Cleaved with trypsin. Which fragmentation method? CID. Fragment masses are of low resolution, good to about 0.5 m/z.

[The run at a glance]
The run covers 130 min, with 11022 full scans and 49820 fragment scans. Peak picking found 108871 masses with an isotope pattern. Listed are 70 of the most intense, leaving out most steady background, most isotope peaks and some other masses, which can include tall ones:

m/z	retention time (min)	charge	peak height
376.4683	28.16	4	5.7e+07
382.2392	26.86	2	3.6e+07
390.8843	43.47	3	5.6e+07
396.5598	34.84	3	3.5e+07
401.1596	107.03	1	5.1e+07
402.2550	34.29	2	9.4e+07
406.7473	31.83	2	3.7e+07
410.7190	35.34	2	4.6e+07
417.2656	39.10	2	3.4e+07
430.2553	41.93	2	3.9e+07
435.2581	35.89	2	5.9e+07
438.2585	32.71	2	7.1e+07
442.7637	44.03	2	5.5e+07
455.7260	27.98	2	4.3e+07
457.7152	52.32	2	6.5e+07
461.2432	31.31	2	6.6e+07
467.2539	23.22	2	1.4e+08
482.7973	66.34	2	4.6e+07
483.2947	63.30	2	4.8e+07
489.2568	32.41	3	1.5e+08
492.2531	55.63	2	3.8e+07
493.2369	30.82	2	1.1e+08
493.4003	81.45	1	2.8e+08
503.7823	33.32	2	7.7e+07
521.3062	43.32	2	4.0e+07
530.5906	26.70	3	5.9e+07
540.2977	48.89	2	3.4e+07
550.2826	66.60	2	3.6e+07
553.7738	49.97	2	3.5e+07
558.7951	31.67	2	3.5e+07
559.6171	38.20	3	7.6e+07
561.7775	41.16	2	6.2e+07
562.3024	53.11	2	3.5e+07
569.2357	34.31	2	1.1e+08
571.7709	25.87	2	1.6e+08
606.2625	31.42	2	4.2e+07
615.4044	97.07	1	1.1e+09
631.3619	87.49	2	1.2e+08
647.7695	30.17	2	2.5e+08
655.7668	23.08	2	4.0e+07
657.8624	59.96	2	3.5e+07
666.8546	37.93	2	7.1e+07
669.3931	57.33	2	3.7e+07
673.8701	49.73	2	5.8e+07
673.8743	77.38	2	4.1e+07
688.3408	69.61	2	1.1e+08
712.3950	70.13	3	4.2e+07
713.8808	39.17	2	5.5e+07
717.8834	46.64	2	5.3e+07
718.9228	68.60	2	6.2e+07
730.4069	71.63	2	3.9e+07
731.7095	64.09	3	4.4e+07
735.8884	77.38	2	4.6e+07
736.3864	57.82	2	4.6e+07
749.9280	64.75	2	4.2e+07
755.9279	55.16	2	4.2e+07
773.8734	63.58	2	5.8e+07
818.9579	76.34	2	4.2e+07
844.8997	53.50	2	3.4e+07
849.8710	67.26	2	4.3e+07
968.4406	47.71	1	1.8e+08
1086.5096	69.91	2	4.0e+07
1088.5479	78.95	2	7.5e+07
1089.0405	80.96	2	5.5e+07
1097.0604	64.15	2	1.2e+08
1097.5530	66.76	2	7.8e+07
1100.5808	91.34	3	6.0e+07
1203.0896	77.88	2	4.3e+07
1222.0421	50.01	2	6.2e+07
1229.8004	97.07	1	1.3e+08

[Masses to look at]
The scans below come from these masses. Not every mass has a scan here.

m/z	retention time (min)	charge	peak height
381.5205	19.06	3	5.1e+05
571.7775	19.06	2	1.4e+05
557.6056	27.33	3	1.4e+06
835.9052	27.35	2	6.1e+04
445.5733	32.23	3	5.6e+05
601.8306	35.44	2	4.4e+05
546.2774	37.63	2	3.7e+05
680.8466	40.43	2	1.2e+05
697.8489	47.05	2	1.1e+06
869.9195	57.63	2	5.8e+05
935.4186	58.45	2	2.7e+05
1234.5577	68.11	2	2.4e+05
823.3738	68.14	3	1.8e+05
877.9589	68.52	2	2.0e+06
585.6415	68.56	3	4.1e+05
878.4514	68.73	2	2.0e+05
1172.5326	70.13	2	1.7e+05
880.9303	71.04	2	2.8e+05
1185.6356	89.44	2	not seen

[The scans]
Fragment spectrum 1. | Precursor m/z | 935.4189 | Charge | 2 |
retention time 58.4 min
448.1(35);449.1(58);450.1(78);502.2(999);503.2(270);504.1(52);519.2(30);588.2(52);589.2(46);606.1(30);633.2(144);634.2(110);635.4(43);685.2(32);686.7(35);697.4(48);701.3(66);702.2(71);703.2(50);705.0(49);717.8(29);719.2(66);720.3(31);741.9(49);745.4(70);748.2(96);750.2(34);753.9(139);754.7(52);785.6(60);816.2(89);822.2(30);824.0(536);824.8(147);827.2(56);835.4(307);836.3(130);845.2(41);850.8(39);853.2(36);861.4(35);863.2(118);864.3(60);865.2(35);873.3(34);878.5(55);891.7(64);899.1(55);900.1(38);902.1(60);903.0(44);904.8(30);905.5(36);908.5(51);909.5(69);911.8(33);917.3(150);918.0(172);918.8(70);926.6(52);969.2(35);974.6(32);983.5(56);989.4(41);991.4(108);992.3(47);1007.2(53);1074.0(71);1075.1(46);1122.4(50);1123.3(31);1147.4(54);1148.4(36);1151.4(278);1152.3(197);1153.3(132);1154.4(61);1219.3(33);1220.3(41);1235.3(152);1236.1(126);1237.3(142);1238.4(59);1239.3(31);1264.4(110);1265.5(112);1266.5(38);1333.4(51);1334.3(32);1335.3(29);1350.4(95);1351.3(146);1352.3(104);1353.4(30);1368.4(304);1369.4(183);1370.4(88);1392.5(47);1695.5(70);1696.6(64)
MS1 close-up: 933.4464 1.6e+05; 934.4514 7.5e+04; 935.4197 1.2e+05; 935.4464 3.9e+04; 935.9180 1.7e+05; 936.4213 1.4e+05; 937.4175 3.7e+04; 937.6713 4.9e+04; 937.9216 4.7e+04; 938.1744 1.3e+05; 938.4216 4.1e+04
Sequence: SIYNQLC(cam)QDDMPMVR, probability 0.99
Interpreted peaks: y4 = 502.2; y5 = 633.2; y6 = 748.2; y7 = 863.2; y8 = 991.4; y9 = 1151.4; y10 = 1264.4; y11 = 1392.5; y12^2 = 753.9; y13^2 = 835.4; b5 = 606.1; b6 = 719.2; b9 = 1122.4; b10 = 1237.3; b11 = 1368.4; y7-18 = 845.2; b5-18 = 588.2; b6-18 = 701.3; b6-17 = 702.2; b8-18 = 989.4; b10-17 = 1220.3; a4 = 450.1; y4 M+1 = 503.2; b6 M+1 = 720.3; y7 M+1 = 864.3; y8 M+1 = 992.3; b9 M+1 = 1123.3; y9 M+1 = 1152.3; b10 M+1 = 1238.4; b11 M+1 = 1369.4

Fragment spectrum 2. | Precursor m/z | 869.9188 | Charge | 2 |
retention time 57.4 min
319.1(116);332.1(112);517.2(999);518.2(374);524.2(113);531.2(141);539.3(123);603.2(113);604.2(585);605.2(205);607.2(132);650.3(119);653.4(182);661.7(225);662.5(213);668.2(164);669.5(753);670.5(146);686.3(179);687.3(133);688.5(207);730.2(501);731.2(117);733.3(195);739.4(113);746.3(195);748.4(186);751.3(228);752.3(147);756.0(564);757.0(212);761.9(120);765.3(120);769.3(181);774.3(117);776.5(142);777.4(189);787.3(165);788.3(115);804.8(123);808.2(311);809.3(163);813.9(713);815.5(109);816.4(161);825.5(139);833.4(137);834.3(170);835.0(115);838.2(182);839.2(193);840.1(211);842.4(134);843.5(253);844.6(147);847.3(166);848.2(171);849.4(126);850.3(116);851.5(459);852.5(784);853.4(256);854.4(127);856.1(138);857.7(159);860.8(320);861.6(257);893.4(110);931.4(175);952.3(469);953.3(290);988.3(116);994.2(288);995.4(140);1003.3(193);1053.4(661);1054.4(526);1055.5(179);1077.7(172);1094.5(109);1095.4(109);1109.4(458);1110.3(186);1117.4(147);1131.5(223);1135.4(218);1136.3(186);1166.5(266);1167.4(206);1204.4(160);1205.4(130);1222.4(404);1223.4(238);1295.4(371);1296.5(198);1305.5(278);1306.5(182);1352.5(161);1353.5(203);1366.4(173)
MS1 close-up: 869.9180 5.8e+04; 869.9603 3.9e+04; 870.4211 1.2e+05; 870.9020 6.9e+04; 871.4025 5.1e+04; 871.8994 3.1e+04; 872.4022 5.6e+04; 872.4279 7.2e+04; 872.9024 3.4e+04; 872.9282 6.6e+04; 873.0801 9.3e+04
Sequence: GESIGEITSGGFSPC(cam)LK, probability 0.99
Interpreted peaks: y4 = 517.2; y5 = 604.2; y6 = 751.3; y7 = 808.2; y9 = 952.3; y10 = 1053.4; y11 = 1166.5; y12 = 1295.4; y13 = 1352.5; b7 = 686.3; b8 = 787.3; b10 = 931.4; b11 = 988.3; b12 = 1135.4; b13 = 1222.4; y8-18 = 847.3; b7-18 = 668.2; b8-18 = 769.3; b13-18 = 1204.4; y14^2 or y6-18 = 733.3; precursor-18^2 = 860.8; y4 M+1 = 518.2; y5 M+1 = 605.2; y7 M+1 = 809.3; y9 M+1 = 953.3; y10 M+1 = 1054.4; b12 M+1 = 1136.3; y11 M+1 = 1167.4; b13-18 M+1 = 1205.4; b13 M+1 = 1223.4; y12 M+1 = 1296.5

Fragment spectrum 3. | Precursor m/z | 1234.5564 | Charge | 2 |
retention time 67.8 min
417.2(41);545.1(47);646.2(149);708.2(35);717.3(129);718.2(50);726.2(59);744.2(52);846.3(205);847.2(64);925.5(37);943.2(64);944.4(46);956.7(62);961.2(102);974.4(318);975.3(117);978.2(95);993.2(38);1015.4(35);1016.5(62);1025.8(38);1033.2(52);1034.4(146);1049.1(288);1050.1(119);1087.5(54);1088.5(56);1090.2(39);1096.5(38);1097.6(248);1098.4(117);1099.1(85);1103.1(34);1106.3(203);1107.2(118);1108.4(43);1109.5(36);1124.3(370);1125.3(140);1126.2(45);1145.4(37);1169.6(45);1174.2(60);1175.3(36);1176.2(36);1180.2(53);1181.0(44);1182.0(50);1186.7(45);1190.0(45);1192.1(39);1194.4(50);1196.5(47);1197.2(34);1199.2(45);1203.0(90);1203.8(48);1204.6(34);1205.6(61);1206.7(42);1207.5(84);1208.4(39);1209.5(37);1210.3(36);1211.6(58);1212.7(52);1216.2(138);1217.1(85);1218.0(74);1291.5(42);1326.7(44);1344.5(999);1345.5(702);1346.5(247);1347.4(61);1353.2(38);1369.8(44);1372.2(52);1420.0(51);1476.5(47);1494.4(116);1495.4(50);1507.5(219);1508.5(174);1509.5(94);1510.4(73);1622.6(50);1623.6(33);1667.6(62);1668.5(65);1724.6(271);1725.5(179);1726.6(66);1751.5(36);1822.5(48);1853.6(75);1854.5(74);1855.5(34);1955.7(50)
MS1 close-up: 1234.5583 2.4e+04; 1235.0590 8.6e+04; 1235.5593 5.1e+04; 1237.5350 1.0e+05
Sequence: GDLDLTEGC(cam)YPC(cam)IQEATQEIR, probability 0.99
Interpreted peaks: y3 = 417.2; y4 = 545.1; y5 = 646.2; y6 = 717.3; y7 = 846.3; y8 = 974.4; y9 = 1087.5; y11 = 1344.5; y12 = 1507.5; y13 = 1667.6; y14 = 1724.6; y15 = 1853.6; y16^2 = 978.2; y17^2 = 1034.4; b7 = 744.2; b9 = 961.2; b10 = 1124.3; b13 = 1494.4; b14 = 1622.6; b15 = 1751.5; b16 = 1822.5; b7-18 = 726.2; b9-18 = 943.2; b10-18 = 1106.3; b13-18 = 1476.5; y6 M+1 = 718.2; y7 M+1 = 847.2; y8 M+1 = 975.3; b10-18 M+1 = 1107.2; b10 M+1 = 1125.3; y11 M+1 = 1345.5; b13 M+1 = 1495.4; y12 M+1 = 1508.5; b14 M+1 = 1623.6; y13 M+1 = 1668.5; y14 M+1 = 1725.5; y15 M+1 = 1854.5

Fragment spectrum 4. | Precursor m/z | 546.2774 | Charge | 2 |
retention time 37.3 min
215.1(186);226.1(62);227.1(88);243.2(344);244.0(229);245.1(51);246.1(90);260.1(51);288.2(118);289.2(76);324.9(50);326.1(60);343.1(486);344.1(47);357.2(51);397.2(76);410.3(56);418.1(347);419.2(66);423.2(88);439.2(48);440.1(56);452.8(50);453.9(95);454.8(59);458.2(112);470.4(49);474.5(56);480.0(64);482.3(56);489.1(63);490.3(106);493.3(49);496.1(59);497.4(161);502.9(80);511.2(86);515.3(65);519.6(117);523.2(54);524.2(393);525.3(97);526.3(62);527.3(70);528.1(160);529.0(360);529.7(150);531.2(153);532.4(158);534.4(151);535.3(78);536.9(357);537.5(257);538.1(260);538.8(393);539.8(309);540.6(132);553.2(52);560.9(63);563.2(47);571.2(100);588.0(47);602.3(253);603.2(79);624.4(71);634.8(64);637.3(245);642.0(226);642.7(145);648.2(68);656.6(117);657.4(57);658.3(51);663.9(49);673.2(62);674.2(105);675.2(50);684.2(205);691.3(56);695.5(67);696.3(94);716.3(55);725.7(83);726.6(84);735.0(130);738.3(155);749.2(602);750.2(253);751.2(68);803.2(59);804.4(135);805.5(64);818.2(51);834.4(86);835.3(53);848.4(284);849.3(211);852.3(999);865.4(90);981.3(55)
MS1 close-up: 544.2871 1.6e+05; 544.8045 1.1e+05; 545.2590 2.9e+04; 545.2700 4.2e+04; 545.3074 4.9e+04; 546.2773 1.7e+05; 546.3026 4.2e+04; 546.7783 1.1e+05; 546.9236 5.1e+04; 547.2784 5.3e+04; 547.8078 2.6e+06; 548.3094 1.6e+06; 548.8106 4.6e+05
Sequence: NEVFAIENR, probability 0.95
Interpreted peaks: y3 = 418.1; y4 = 531.2; y5 = 602.3; y6 = 749.2; y7 = 848.4; b2 = 244.0; b3 = 343.1; b4 = 490.3; b6 = 674.2; b7 = 803.2; b2-17 = 227.1; b3-17 = 326.1; precursor-18^2 = 536.9; y3 M+1 = 419.2; y5 M+1 = 603.2; b6 M+1 = 675.2; y6 M+1 = 750.2

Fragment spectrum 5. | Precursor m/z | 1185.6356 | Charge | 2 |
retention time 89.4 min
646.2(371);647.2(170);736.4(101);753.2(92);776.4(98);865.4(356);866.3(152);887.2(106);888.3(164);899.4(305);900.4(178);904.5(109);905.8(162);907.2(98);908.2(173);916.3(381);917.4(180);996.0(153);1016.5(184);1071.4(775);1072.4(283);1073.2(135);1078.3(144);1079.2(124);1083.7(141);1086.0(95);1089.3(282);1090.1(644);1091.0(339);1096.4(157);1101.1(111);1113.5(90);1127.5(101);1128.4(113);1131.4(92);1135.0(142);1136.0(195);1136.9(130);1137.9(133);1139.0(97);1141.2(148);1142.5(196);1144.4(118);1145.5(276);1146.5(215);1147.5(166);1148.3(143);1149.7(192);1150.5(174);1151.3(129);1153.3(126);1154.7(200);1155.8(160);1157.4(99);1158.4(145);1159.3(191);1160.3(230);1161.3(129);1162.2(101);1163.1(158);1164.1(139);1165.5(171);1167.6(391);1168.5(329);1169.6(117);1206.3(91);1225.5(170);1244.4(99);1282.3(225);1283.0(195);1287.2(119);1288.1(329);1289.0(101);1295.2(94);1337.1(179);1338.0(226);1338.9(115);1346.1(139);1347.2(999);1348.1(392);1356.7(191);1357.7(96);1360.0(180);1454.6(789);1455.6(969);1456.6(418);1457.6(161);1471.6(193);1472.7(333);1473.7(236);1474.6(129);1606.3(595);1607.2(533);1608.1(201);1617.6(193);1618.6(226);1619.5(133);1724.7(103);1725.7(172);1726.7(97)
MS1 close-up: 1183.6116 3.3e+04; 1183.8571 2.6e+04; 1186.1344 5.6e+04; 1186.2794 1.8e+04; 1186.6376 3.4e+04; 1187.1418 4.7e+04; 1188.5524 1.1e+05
Sequence: LLLGENLYPLVEQLEPEMAAK, probability 0.99
Interpreted peaks: y6 = 646.2; y8 = 888.3; y9 = 1016.5; y10 = 1145.5; y11 = 1244.4; y13 = 1454.6; y14 = 1617.6; b7 = 753.2; b8 = 916.3; b11 = 1225.5; b15 = 1724.7; b7-17 = 736.4; b8-17 = 899.4; y6 M+1 = 647.2; b8-17 M+1 = 900.4; b8 M+1 = 917.4; y10 M+1 = 1146.5; y14 M+1 = 1618.6

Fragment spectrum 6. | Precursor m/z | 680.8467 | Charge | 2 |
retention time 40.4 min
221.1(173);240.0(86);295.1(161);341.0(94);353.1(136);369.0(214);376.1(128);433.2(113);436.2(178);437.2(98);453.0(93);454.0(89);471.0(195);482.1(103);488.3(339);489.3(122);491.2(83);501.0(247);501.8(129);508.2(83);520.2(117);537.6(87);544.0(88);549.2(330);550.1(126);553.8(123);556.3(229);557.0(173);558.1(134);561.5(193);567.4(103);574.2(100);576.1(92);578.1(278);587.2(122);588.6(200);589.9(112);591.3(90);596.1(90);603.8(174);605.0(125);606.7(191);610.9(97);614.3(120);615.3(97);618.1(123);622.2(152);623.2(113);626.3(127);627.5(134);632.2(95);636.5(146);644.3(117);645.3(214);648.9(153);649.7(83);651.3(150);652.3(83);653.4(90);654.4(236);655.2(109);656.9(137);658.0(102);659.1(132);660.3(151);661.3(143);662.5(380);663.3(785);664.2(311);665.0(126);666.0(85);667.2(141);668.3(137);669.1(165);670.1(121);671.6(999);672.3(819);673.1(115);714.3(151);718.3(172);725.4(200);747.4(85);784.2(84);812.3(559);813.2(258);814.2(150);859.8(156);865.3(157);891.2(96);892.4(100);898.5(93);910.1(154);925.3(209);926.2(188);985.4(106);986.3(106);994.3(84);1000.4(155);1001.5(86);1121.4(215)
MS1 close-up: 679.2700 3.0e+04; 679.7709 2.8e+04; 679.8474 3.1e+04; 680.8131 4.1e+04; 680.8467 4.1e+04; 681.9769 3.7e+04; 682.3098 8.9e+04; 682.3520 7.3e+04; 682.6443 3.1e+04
Sequence: (pyro)-QKPVISFSDSNR, probability 0.99
Interpreted peaks: y3 = 376.1; y4 = 491.2; y5 = 578.1; y6 = 725.4; y7 = 812.3; y8 = 925.3; y10 = 1121.4; b2 = 240.0; b4 = 436.2; b5 = 549.2; b9 = 985.4; precursor-18^2 = 671.6; b5 M+1 = 550.1; y7 M+1 = 813.2

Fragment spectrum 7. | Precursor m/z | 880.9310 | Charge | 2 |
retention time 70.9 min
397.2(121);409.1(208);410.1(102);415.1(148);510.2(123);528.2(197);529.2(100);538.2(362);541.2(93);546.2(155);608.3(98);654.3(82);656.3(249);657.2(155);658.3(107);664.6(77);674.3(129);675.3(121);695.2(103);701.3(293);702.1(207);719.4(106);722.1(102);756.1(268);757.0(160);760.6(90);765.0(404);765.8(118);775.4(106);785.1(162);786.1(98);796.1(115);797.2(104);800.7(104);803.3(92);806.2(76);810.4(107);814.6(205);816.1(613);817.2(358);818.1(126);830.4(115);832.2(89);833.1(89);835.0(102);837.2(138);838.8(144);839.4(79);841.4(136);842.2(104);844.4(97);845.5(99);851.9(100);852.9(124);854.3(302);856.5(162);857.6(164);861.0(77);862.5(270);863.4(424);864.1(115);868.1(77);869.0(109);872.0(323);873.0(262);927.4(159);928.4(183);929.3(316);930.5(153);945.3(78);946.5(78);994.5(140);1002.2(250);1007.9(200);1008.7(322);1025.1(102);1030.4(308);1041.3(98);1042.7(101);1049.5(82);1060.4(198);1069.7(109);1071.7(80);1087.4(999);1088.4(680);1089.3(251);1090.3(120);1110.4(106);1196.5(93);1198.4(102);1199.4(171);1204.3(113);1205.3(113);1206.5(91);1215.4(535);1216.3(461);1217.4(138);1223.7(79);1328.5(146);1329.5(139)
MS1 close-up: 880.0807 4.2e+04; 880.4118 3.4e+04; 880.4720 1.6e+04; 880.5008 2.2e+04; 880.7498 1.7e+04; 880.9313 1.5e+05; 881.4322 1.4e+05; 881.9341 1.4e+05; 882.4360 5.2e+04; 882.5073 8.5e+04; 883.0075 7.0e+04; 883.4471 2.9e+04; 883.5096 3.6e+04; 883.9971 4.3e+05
Sequence: TMSLLQGTLDYESFR, probability 0.99
Interpreted peaks: y3 = 409.1; y4 = 538.2; y5 = 701.3; y6 = 816.1; y7 = 929.3; y8 = 1030.4; y9 = 1087.4; y10 = 1215.4; y10^2 = 608.3; y11 = 1328.5; y11^2 = 664.6; y13^2 = 765.0; y14^2 = 830.4; b5 = 546.2; b6 = 674.3; b9 = 945.3; b10 = 1060.4; b11 = 1223.7; y10-17 = 1198.4; b4-18 = 415.1; b5-18 = 528.2; b6-18 = 656.3; b9-18 = 927.4; b9-17 = 928.4; precursor-18^2 = 872.0; y6 M+1 = 817.2; y7 M+1 = 930.5; y9 M+1 = 1088.4; y10 M+1 = 1216.3; y11 M+1 = 1329.5

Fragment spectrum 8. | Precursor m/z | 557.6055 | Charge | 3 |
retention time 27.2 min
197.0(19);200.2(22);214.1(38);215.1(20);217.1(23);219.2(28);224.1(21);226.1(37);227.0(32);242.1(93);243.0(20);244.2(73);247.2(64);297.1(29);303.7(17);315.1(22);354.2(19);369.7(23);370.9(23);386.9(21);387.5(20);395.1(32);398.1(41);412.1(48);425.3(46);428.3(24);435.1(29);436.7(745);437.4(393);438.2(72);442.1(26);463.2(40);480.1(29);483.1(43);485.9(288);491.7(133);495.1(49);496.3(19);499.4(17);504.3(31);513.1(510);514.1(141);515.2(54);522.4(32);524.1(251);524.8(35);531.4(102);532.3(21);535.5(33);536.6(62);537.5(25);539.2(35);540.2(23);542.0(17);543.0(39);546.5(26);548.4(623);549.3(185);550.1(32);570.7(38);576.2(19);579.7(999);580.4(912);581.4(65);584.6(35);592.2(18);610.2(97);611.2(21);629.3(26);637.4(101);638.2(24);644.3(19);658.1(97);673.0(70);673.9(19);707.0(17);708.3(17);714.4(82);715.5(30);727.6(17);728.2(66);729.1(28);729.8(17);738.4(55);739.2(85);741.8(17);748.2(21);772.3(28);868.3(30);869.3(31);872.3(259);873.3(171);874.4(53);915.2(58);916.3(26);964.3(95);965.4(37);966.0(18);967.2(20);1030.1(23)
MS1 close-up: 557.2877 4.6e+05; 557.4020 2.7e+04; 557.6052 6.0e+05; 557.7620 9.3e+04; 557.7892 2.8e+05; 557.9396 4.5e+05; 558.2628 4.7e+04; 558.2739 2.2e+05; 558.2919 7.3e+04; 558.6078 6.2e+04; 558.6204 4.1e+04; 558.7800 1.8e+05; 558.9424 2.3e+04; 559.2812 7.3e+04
Sequence: TPQADPPPEDEHIPK, probability 0.99
Interpreted peaks: y2 = 244.2; y6 = 738.4; y8 = 964.3; y9^2 = 531.4; y10^2 = 579.7; y11^2 = 637.4; y13^3 = 491.7; y14^3 = 524.1; b4 = 398.1; b5 = 513.1; b6 = 610.2; b12^2 = 658.1; b13^2 = 714.4; b5 M+1 = 514.1; b6 M+1 = 611.2; y8 M+1 = 965.4

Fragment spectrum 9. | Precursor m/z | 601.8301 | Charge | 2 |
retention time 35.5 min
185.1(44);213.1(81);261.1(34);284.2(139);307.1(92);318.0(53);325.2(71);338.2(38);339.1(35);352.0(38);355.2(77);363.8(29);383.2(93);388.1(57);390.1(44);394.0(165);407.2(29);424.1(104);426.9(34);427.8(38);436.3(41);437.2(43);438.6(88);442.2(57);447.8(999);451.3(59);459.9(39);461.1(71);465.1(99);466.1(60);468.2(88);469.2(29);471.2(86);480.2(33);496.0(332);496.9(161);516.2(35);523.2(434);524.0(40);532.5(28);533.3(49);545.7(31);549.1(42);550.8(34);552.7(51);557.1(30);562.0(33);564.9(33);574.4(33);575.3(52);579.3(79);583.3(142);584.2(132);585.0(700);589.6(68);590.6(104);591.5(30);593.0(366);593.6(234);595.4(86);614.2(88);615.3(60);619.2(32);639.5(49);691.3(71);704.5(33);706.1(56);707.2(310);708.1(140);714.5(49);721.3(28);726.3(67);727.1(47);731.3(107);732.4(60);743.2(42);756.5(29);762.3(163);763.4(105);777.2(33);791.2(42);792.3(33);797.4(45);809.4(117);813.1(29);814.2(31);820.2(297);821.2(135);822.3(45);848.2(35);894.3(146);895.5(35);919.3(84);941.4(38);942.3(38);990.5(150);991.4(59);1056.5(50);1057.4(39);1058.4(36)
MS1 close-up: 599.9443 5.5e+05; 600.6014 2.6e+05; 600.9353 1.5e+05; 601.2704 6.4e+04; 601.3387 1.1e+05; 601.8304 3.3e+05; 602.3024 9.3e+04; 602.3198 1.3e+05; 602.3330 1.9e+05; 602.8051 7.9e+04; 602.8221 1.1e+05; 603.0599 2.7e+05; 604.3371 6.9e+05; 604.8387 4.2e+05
Sequence: VLAVLNQASC(cam)K, probability 0.99
Interpreted peaks: y2 = 307.1; y3 = 394.0; y4 = 465.1; y6 = 707.2; y7 = 820.2; y8 = 919.3; y9 = 990.5; b2 = 213.1; b3 = 284.2; b4 = 383.2; b8 = 809.4; b10 = 1056.5; b7-17 = 721.3; a2 = 185.1; a4 = 355.2; a5 = 468.2; y9^2 or b5 = 496.0; y6 M+1 = 708.1; y7 M+1 = 821.2; y9 M+1 = 991.4; b10 M+1 = 1057.4

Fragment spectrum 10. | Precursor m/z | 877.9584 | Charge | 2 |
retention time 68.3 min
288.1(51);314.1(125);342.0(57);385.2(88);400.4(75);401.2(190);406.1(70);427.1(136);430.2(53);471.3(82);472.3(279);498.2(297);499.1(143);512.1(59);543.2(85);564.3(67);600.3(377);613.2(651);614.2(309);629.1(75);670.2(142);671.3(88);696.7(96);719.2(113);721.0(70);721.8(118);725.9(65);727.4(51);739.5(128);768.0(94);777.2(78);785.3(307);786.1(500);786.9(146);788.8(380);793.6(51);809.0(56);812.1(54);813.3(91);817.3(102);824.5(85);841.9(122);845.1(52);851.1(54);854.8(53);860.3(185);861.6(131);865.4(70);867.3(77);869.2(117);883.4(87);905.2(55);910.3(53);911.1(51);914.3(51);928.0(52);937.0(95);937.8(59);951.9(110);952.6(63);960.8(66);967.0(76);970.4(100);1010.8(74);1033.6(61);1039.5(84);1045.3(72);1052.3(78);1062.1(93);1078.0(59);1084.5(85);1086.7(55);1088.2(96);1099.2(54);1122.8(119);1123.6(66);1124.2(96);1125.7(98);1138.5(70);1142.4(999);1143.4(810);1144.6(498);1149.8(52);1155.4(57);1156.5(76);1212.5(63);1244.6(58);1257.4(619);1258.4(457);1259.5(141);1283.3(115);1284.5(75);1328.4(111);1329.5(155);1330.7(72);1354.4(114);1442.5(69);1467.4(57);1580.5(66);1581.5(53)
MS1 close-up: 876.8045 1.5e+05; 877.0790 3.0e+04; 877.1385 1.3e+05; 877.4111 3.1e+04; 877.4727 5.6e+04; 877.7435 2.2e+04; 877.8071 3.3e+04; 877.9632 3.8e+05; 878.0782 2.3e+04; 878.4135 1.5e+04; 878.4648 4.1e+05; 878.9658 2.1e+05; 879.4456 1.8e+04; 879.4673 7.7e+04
Sequence: AIELADPMENAGAALIR, probability 0.99
Interpreted peaks: y2 = 288.1; y3 = 401.2; y4 = 472.3; y5 = 543.2; y6 = 600.3; y8 = 785.3; y9 = 914.3; y11 = 1142.4; y12 = 1257.4; y13 = 1328.4; y15^2 = 786.1; b3 = 314.1; b4 = 427.1; b5 = 498.2; b6 = 613.2; b9 = 970.4; b10 = 1084.5; b11 = 1155.4; b12 = 1212.5; b13 = 1283.3; b14 = 1354.4; b11-17 = 1138.5; a8 = 813.3; precursor-18^2 = 869.2; b6 M+1 = 614.2; y11 M+1 = 1143.4; y12 M+1 = 1258.4

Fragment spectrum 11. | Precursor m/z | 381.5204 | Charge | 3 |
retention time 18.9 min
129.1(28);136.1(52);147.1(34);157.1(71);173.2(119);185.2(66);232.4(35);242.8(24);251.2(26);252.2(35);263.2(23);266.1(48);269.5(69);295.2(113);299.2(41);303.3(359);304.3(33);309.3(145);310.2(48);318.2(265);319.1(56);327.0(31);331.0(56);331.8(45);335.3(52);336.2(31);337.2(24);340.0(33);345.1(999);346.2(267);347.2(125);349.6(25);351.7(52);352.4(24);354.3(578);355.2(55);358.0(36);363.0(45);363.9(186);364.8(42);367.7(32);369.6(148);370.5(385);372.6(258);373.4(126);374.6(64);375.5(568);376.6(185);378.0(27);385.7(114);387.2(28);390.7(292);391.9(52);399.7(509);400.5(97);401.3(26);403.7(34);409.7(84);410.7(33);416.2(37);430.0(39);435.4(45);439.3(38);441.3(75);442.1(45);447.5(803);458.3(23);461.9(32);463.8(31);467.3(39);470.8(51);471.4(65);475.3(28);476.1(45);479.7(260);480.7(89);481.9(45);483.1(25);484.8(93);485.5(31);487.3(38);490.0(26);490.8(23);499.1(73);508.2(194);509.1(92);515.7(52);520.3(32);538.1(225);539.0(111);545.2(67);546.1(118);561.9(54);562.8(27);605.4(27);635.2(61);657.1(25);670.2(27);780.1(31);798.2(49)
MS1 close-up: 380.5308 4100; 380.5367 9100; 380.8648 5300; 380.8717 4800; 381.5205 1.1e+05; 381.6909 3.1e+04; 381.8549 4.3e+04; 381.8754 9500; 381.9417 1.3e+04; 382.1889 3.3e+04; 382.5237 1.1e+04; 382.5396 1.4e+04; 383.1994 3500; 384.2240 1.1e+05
Sequence: IHDDGPYPTK, probability 0.99
Interpreted peaks: y1 = 147.1; y3 = 345.1; y3^2 = 173.2; y4 = 508.2; y5^2 = 303.3; b2 = 251.2; b5 = 538.1; b6 = 635.2; b6^2 = 318.2; b7 = 798.2; b7^2 = 399.7; b6-18^2 = 309.3; b7-18^2 = 390.7; precursor-18^3 = 375.5

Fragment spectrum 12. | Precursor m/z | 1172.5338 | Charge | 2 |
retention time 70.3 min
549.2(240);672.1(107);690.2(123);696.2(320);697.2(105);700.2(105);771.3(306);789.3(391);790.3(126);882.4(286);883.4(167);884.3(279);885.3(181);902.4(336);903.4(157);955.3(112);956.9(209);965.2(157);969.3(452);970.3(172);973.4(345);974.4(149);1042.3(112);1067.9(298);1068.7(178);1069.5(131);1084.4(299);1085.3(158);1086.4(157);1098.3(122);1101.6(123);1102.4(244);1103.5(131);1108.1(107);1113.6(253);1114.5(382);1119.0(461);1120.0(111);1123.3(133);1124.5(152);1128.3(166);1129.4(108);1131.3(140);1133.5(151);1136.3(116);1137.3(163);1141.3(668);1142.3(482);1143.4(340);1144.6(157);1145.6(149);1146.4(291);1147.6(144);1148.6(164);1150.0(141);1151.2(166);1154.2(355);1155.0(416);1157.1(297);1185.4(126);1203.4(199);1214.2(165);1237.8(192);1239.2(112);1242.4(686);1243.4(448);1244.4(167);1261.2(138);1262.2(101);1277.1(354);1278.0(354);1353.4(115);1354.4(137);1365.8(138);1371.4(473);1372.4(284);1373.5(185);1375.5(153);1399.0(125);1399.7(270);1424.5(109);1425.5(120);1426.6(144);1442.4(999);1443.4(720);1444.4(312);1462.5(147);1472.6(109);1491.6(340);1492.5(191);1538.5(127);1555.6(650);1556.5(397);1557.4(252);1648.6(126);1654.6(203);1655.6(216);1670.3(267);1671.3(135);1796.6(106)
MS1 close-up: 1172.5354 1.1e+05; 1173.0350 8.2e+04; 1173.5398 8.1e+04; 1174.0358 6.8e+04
Sequence: MLASDTAVIAETGDSWFNC(cam)QK, probability 0.80; MLSADTAVIAETGDSWFNC(cam)QK, probability 0.15
Different peptides fit this precursor.
Interpreted peaks (best match): y4 = 549.2; y5 = 696.2; y6 = 882.4; y7 = 969.3; y8 = 1084.4; y9 = 1141.3; y10 = 1242.4; y11 = 1371.4; y12 = 1442.4; y13 = 1555.6; y14 = 1654.6; b7 = 690.2; b8 = 789.3; b9 = 902.4; b10 = 973.4; b11 = 1102.4; b12 = 1203.4; b14 = 1375.5; b15 = 1462.5; b16 = 1648.6; y11-18 = 1353.4; y11-17 = 1354.4; y12-18 = 1424.5; y12-17 = 1425.5; y13-17 = 1538.5; b7-18 = 672.1; b8-18 = 771.3; b9-18 = 884.3; b10-18 = 955.3; b12-18 = 1185.4; y5 M+1 = 697.2; b8 M+1 = 790.3; y6 M+1 = 883.4; b9-18 M+1 = 885.3; b9 M+1 = 903.4; y7 M+1 = 970.3; b10 M+1 = 974.4; y8 M+1 = 1085.3; b11 M+1 = 1103.5; y9 M+1 = 1142.3; y10 M+1 = 1243.4; y11 M+1 = 1372.4; y12 M+1 = 1443.4; y13 M+1 = 1556.5; y14 M+1 = 1655.6

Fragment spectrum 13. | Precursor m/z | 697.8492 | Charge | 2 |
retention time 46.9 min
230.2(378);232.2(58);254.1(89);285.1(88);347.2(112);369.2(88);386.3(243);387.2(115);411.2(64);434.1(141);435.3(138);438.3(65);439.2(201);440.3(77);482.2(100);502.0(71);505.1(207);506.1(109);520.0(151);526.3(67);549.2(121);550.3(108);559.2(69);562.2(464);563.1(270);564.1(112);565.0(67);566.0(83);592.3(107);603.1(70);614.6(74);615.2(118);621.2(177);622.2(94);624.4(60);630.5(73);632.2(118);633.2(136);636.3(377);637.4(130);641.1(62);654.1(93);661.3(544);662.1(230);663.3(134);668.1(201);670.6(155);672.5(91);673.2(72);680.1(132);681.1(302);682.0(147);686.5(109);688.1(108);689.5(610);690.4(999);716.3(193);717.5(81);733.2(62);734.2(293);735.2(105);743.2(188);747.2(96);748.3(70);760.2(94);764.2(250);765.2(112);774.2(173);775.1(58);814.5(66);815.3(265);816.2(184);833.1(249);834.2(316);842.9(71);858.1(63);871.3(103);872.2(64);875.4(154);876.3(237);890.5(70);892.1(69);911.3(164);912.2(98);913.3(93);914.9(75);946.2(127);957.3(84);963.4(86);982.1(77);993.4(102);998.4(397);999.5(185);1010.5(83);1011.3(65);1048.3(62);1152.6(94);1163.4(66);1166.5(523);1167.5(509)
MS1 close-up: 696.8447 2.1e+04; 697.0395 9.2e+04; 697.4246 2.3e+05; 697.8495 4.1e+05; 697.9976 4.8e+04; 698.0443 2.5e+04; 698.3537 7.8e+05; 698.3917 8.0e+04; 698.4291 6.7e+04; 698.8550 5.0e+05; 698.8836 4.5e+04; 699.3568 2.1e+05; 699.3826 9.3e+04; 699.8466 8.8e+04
Sequence: GGYEITIVGASDGR, probability 0.99
Interpreted peaks: y2 = 232.2; y3 = 347.2; y4 = 434.1; y5 = 505.1; y6 = 562.2; y7 = 661.3; y8 = 774.2; y9 = 875.4; y9^2 = 438.3; y11^2 = 559.2; b5 = 520.0; b6 = 621.2; b7 = 734.2; b8 = 833.1; b9 = 890.5; b11 = 1048.3; b12 = 1163.4; b5-18 = 502.0; b6-18 = 603.1; b7-18 = 716.3; b8-18 = 815.3; precursor-17^2 = 689.5; b6 M+1 = 622.2; y7 M+1 = 662.1; b7-18 M+1 = 717.5; b7 M+1 = 735.2; y8 M+1 = 775.1

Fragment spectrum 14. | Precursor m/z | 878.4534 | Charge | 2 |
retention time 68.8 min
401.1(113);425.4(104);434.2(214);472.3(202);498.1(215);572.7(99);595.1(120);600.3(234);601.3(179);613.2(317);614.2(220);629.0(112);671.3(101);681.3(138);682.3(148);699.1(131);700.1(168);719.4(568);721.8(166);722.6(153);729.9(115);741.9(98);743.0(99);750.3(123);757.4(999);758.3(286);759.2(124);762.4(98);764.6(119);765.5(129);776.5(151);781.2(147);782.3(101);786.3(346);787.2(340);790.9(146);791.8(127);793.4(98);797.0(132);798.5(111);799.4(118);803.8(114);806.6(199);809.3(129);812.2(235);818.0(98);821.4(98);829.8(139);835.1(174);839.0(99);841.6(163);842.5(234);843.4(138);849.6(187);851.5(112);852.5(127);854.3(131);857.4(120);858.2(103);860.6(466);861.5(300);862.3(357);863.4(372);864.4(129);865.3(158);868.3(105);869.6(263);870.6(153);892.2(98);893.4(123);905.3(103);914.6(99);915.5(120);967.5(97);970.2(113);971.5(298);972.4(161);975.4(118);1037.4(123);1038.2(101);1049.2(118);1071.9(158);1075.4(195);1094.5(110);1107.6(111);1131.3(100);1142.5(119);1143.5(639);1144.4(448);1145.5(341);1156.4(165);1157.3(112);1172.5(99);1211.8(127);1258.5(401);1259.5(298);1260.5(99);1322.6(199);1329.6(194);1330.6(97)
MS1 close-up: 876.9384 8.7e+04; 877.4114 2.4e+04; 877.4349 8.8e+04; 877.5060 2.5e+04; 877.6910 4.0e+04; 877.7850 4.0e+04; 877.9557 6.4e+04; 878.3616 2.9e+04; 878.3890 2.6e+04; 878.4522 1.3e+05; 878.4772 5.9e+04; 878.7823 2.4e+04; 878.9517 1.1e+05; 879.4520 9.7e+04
Compared with scan 10, the neutral mass is about 0.99 Da heavier. The peaks in common include that scan's b5, b6, y3, y4 and y6.
Sequence: AIELADPMEN(deam)AGAALIR, probability 0.95
Interpreted peaks: y3 = 401.1; y4 = 472.3; y6 = 600.3; y7 = 671.3; y8 = 786.3; y9 = 915.5; y11 = 1143.5; y12 = 1258.5; y13 = 1329.6; b5 = 498.1; b6 = 613.2; b11 = 1156.4; a7 = 682.3; precursor-18^2 = 869.6; y11 M+1 = 1144.4; b11 M+1 = 1157.3; y12 M+1 = 1259.5; y13 M+1 = 1330.6

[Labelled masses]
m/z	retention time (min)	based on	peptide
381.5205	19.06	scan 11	IHDDGPYPTK
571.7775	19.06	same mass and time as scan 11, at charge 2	IHDDGPYPTK
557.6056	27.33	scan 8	TPQADPPPEDEHIPK
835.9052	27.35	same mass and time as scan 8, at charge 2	TPQADPPPEDEHIPK
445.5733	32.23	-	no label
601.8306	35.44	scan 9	VLAVLNQASC(cam)K
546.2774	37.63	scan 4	NEVFAIENR
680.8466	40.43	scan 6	(pyro)-QKPVISFSDSNR
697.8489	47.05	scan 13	GGYEITIVGASDGR
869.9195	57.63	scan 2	GESIGEITSGGFSPC(cam)LK
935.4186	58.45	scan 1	SIYNQLC(cam)QDDMPMVR
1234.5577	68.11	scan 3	GDLDLTEGC(cam)YPC(cam)IQEATQEIR
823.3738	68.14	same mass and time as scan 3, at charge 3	GDLDLTEGC(cam)YPC(cam)IQEATQEIR
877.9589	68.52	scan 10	AIELADPMENAGAALIR
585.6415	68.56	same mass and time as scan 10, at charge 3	AIELADPMENAGAALIR
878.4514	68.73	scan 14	AIELADPMEN(deam)AGAALIR
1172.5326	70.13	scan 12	MLASDTAVIAETGDSWFNC(cam)QK (uncertain)
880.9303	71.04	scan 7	TMSLLQGTLDYESFR
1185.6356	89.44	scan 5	LLLGENLYPLVEQLEPEMAAK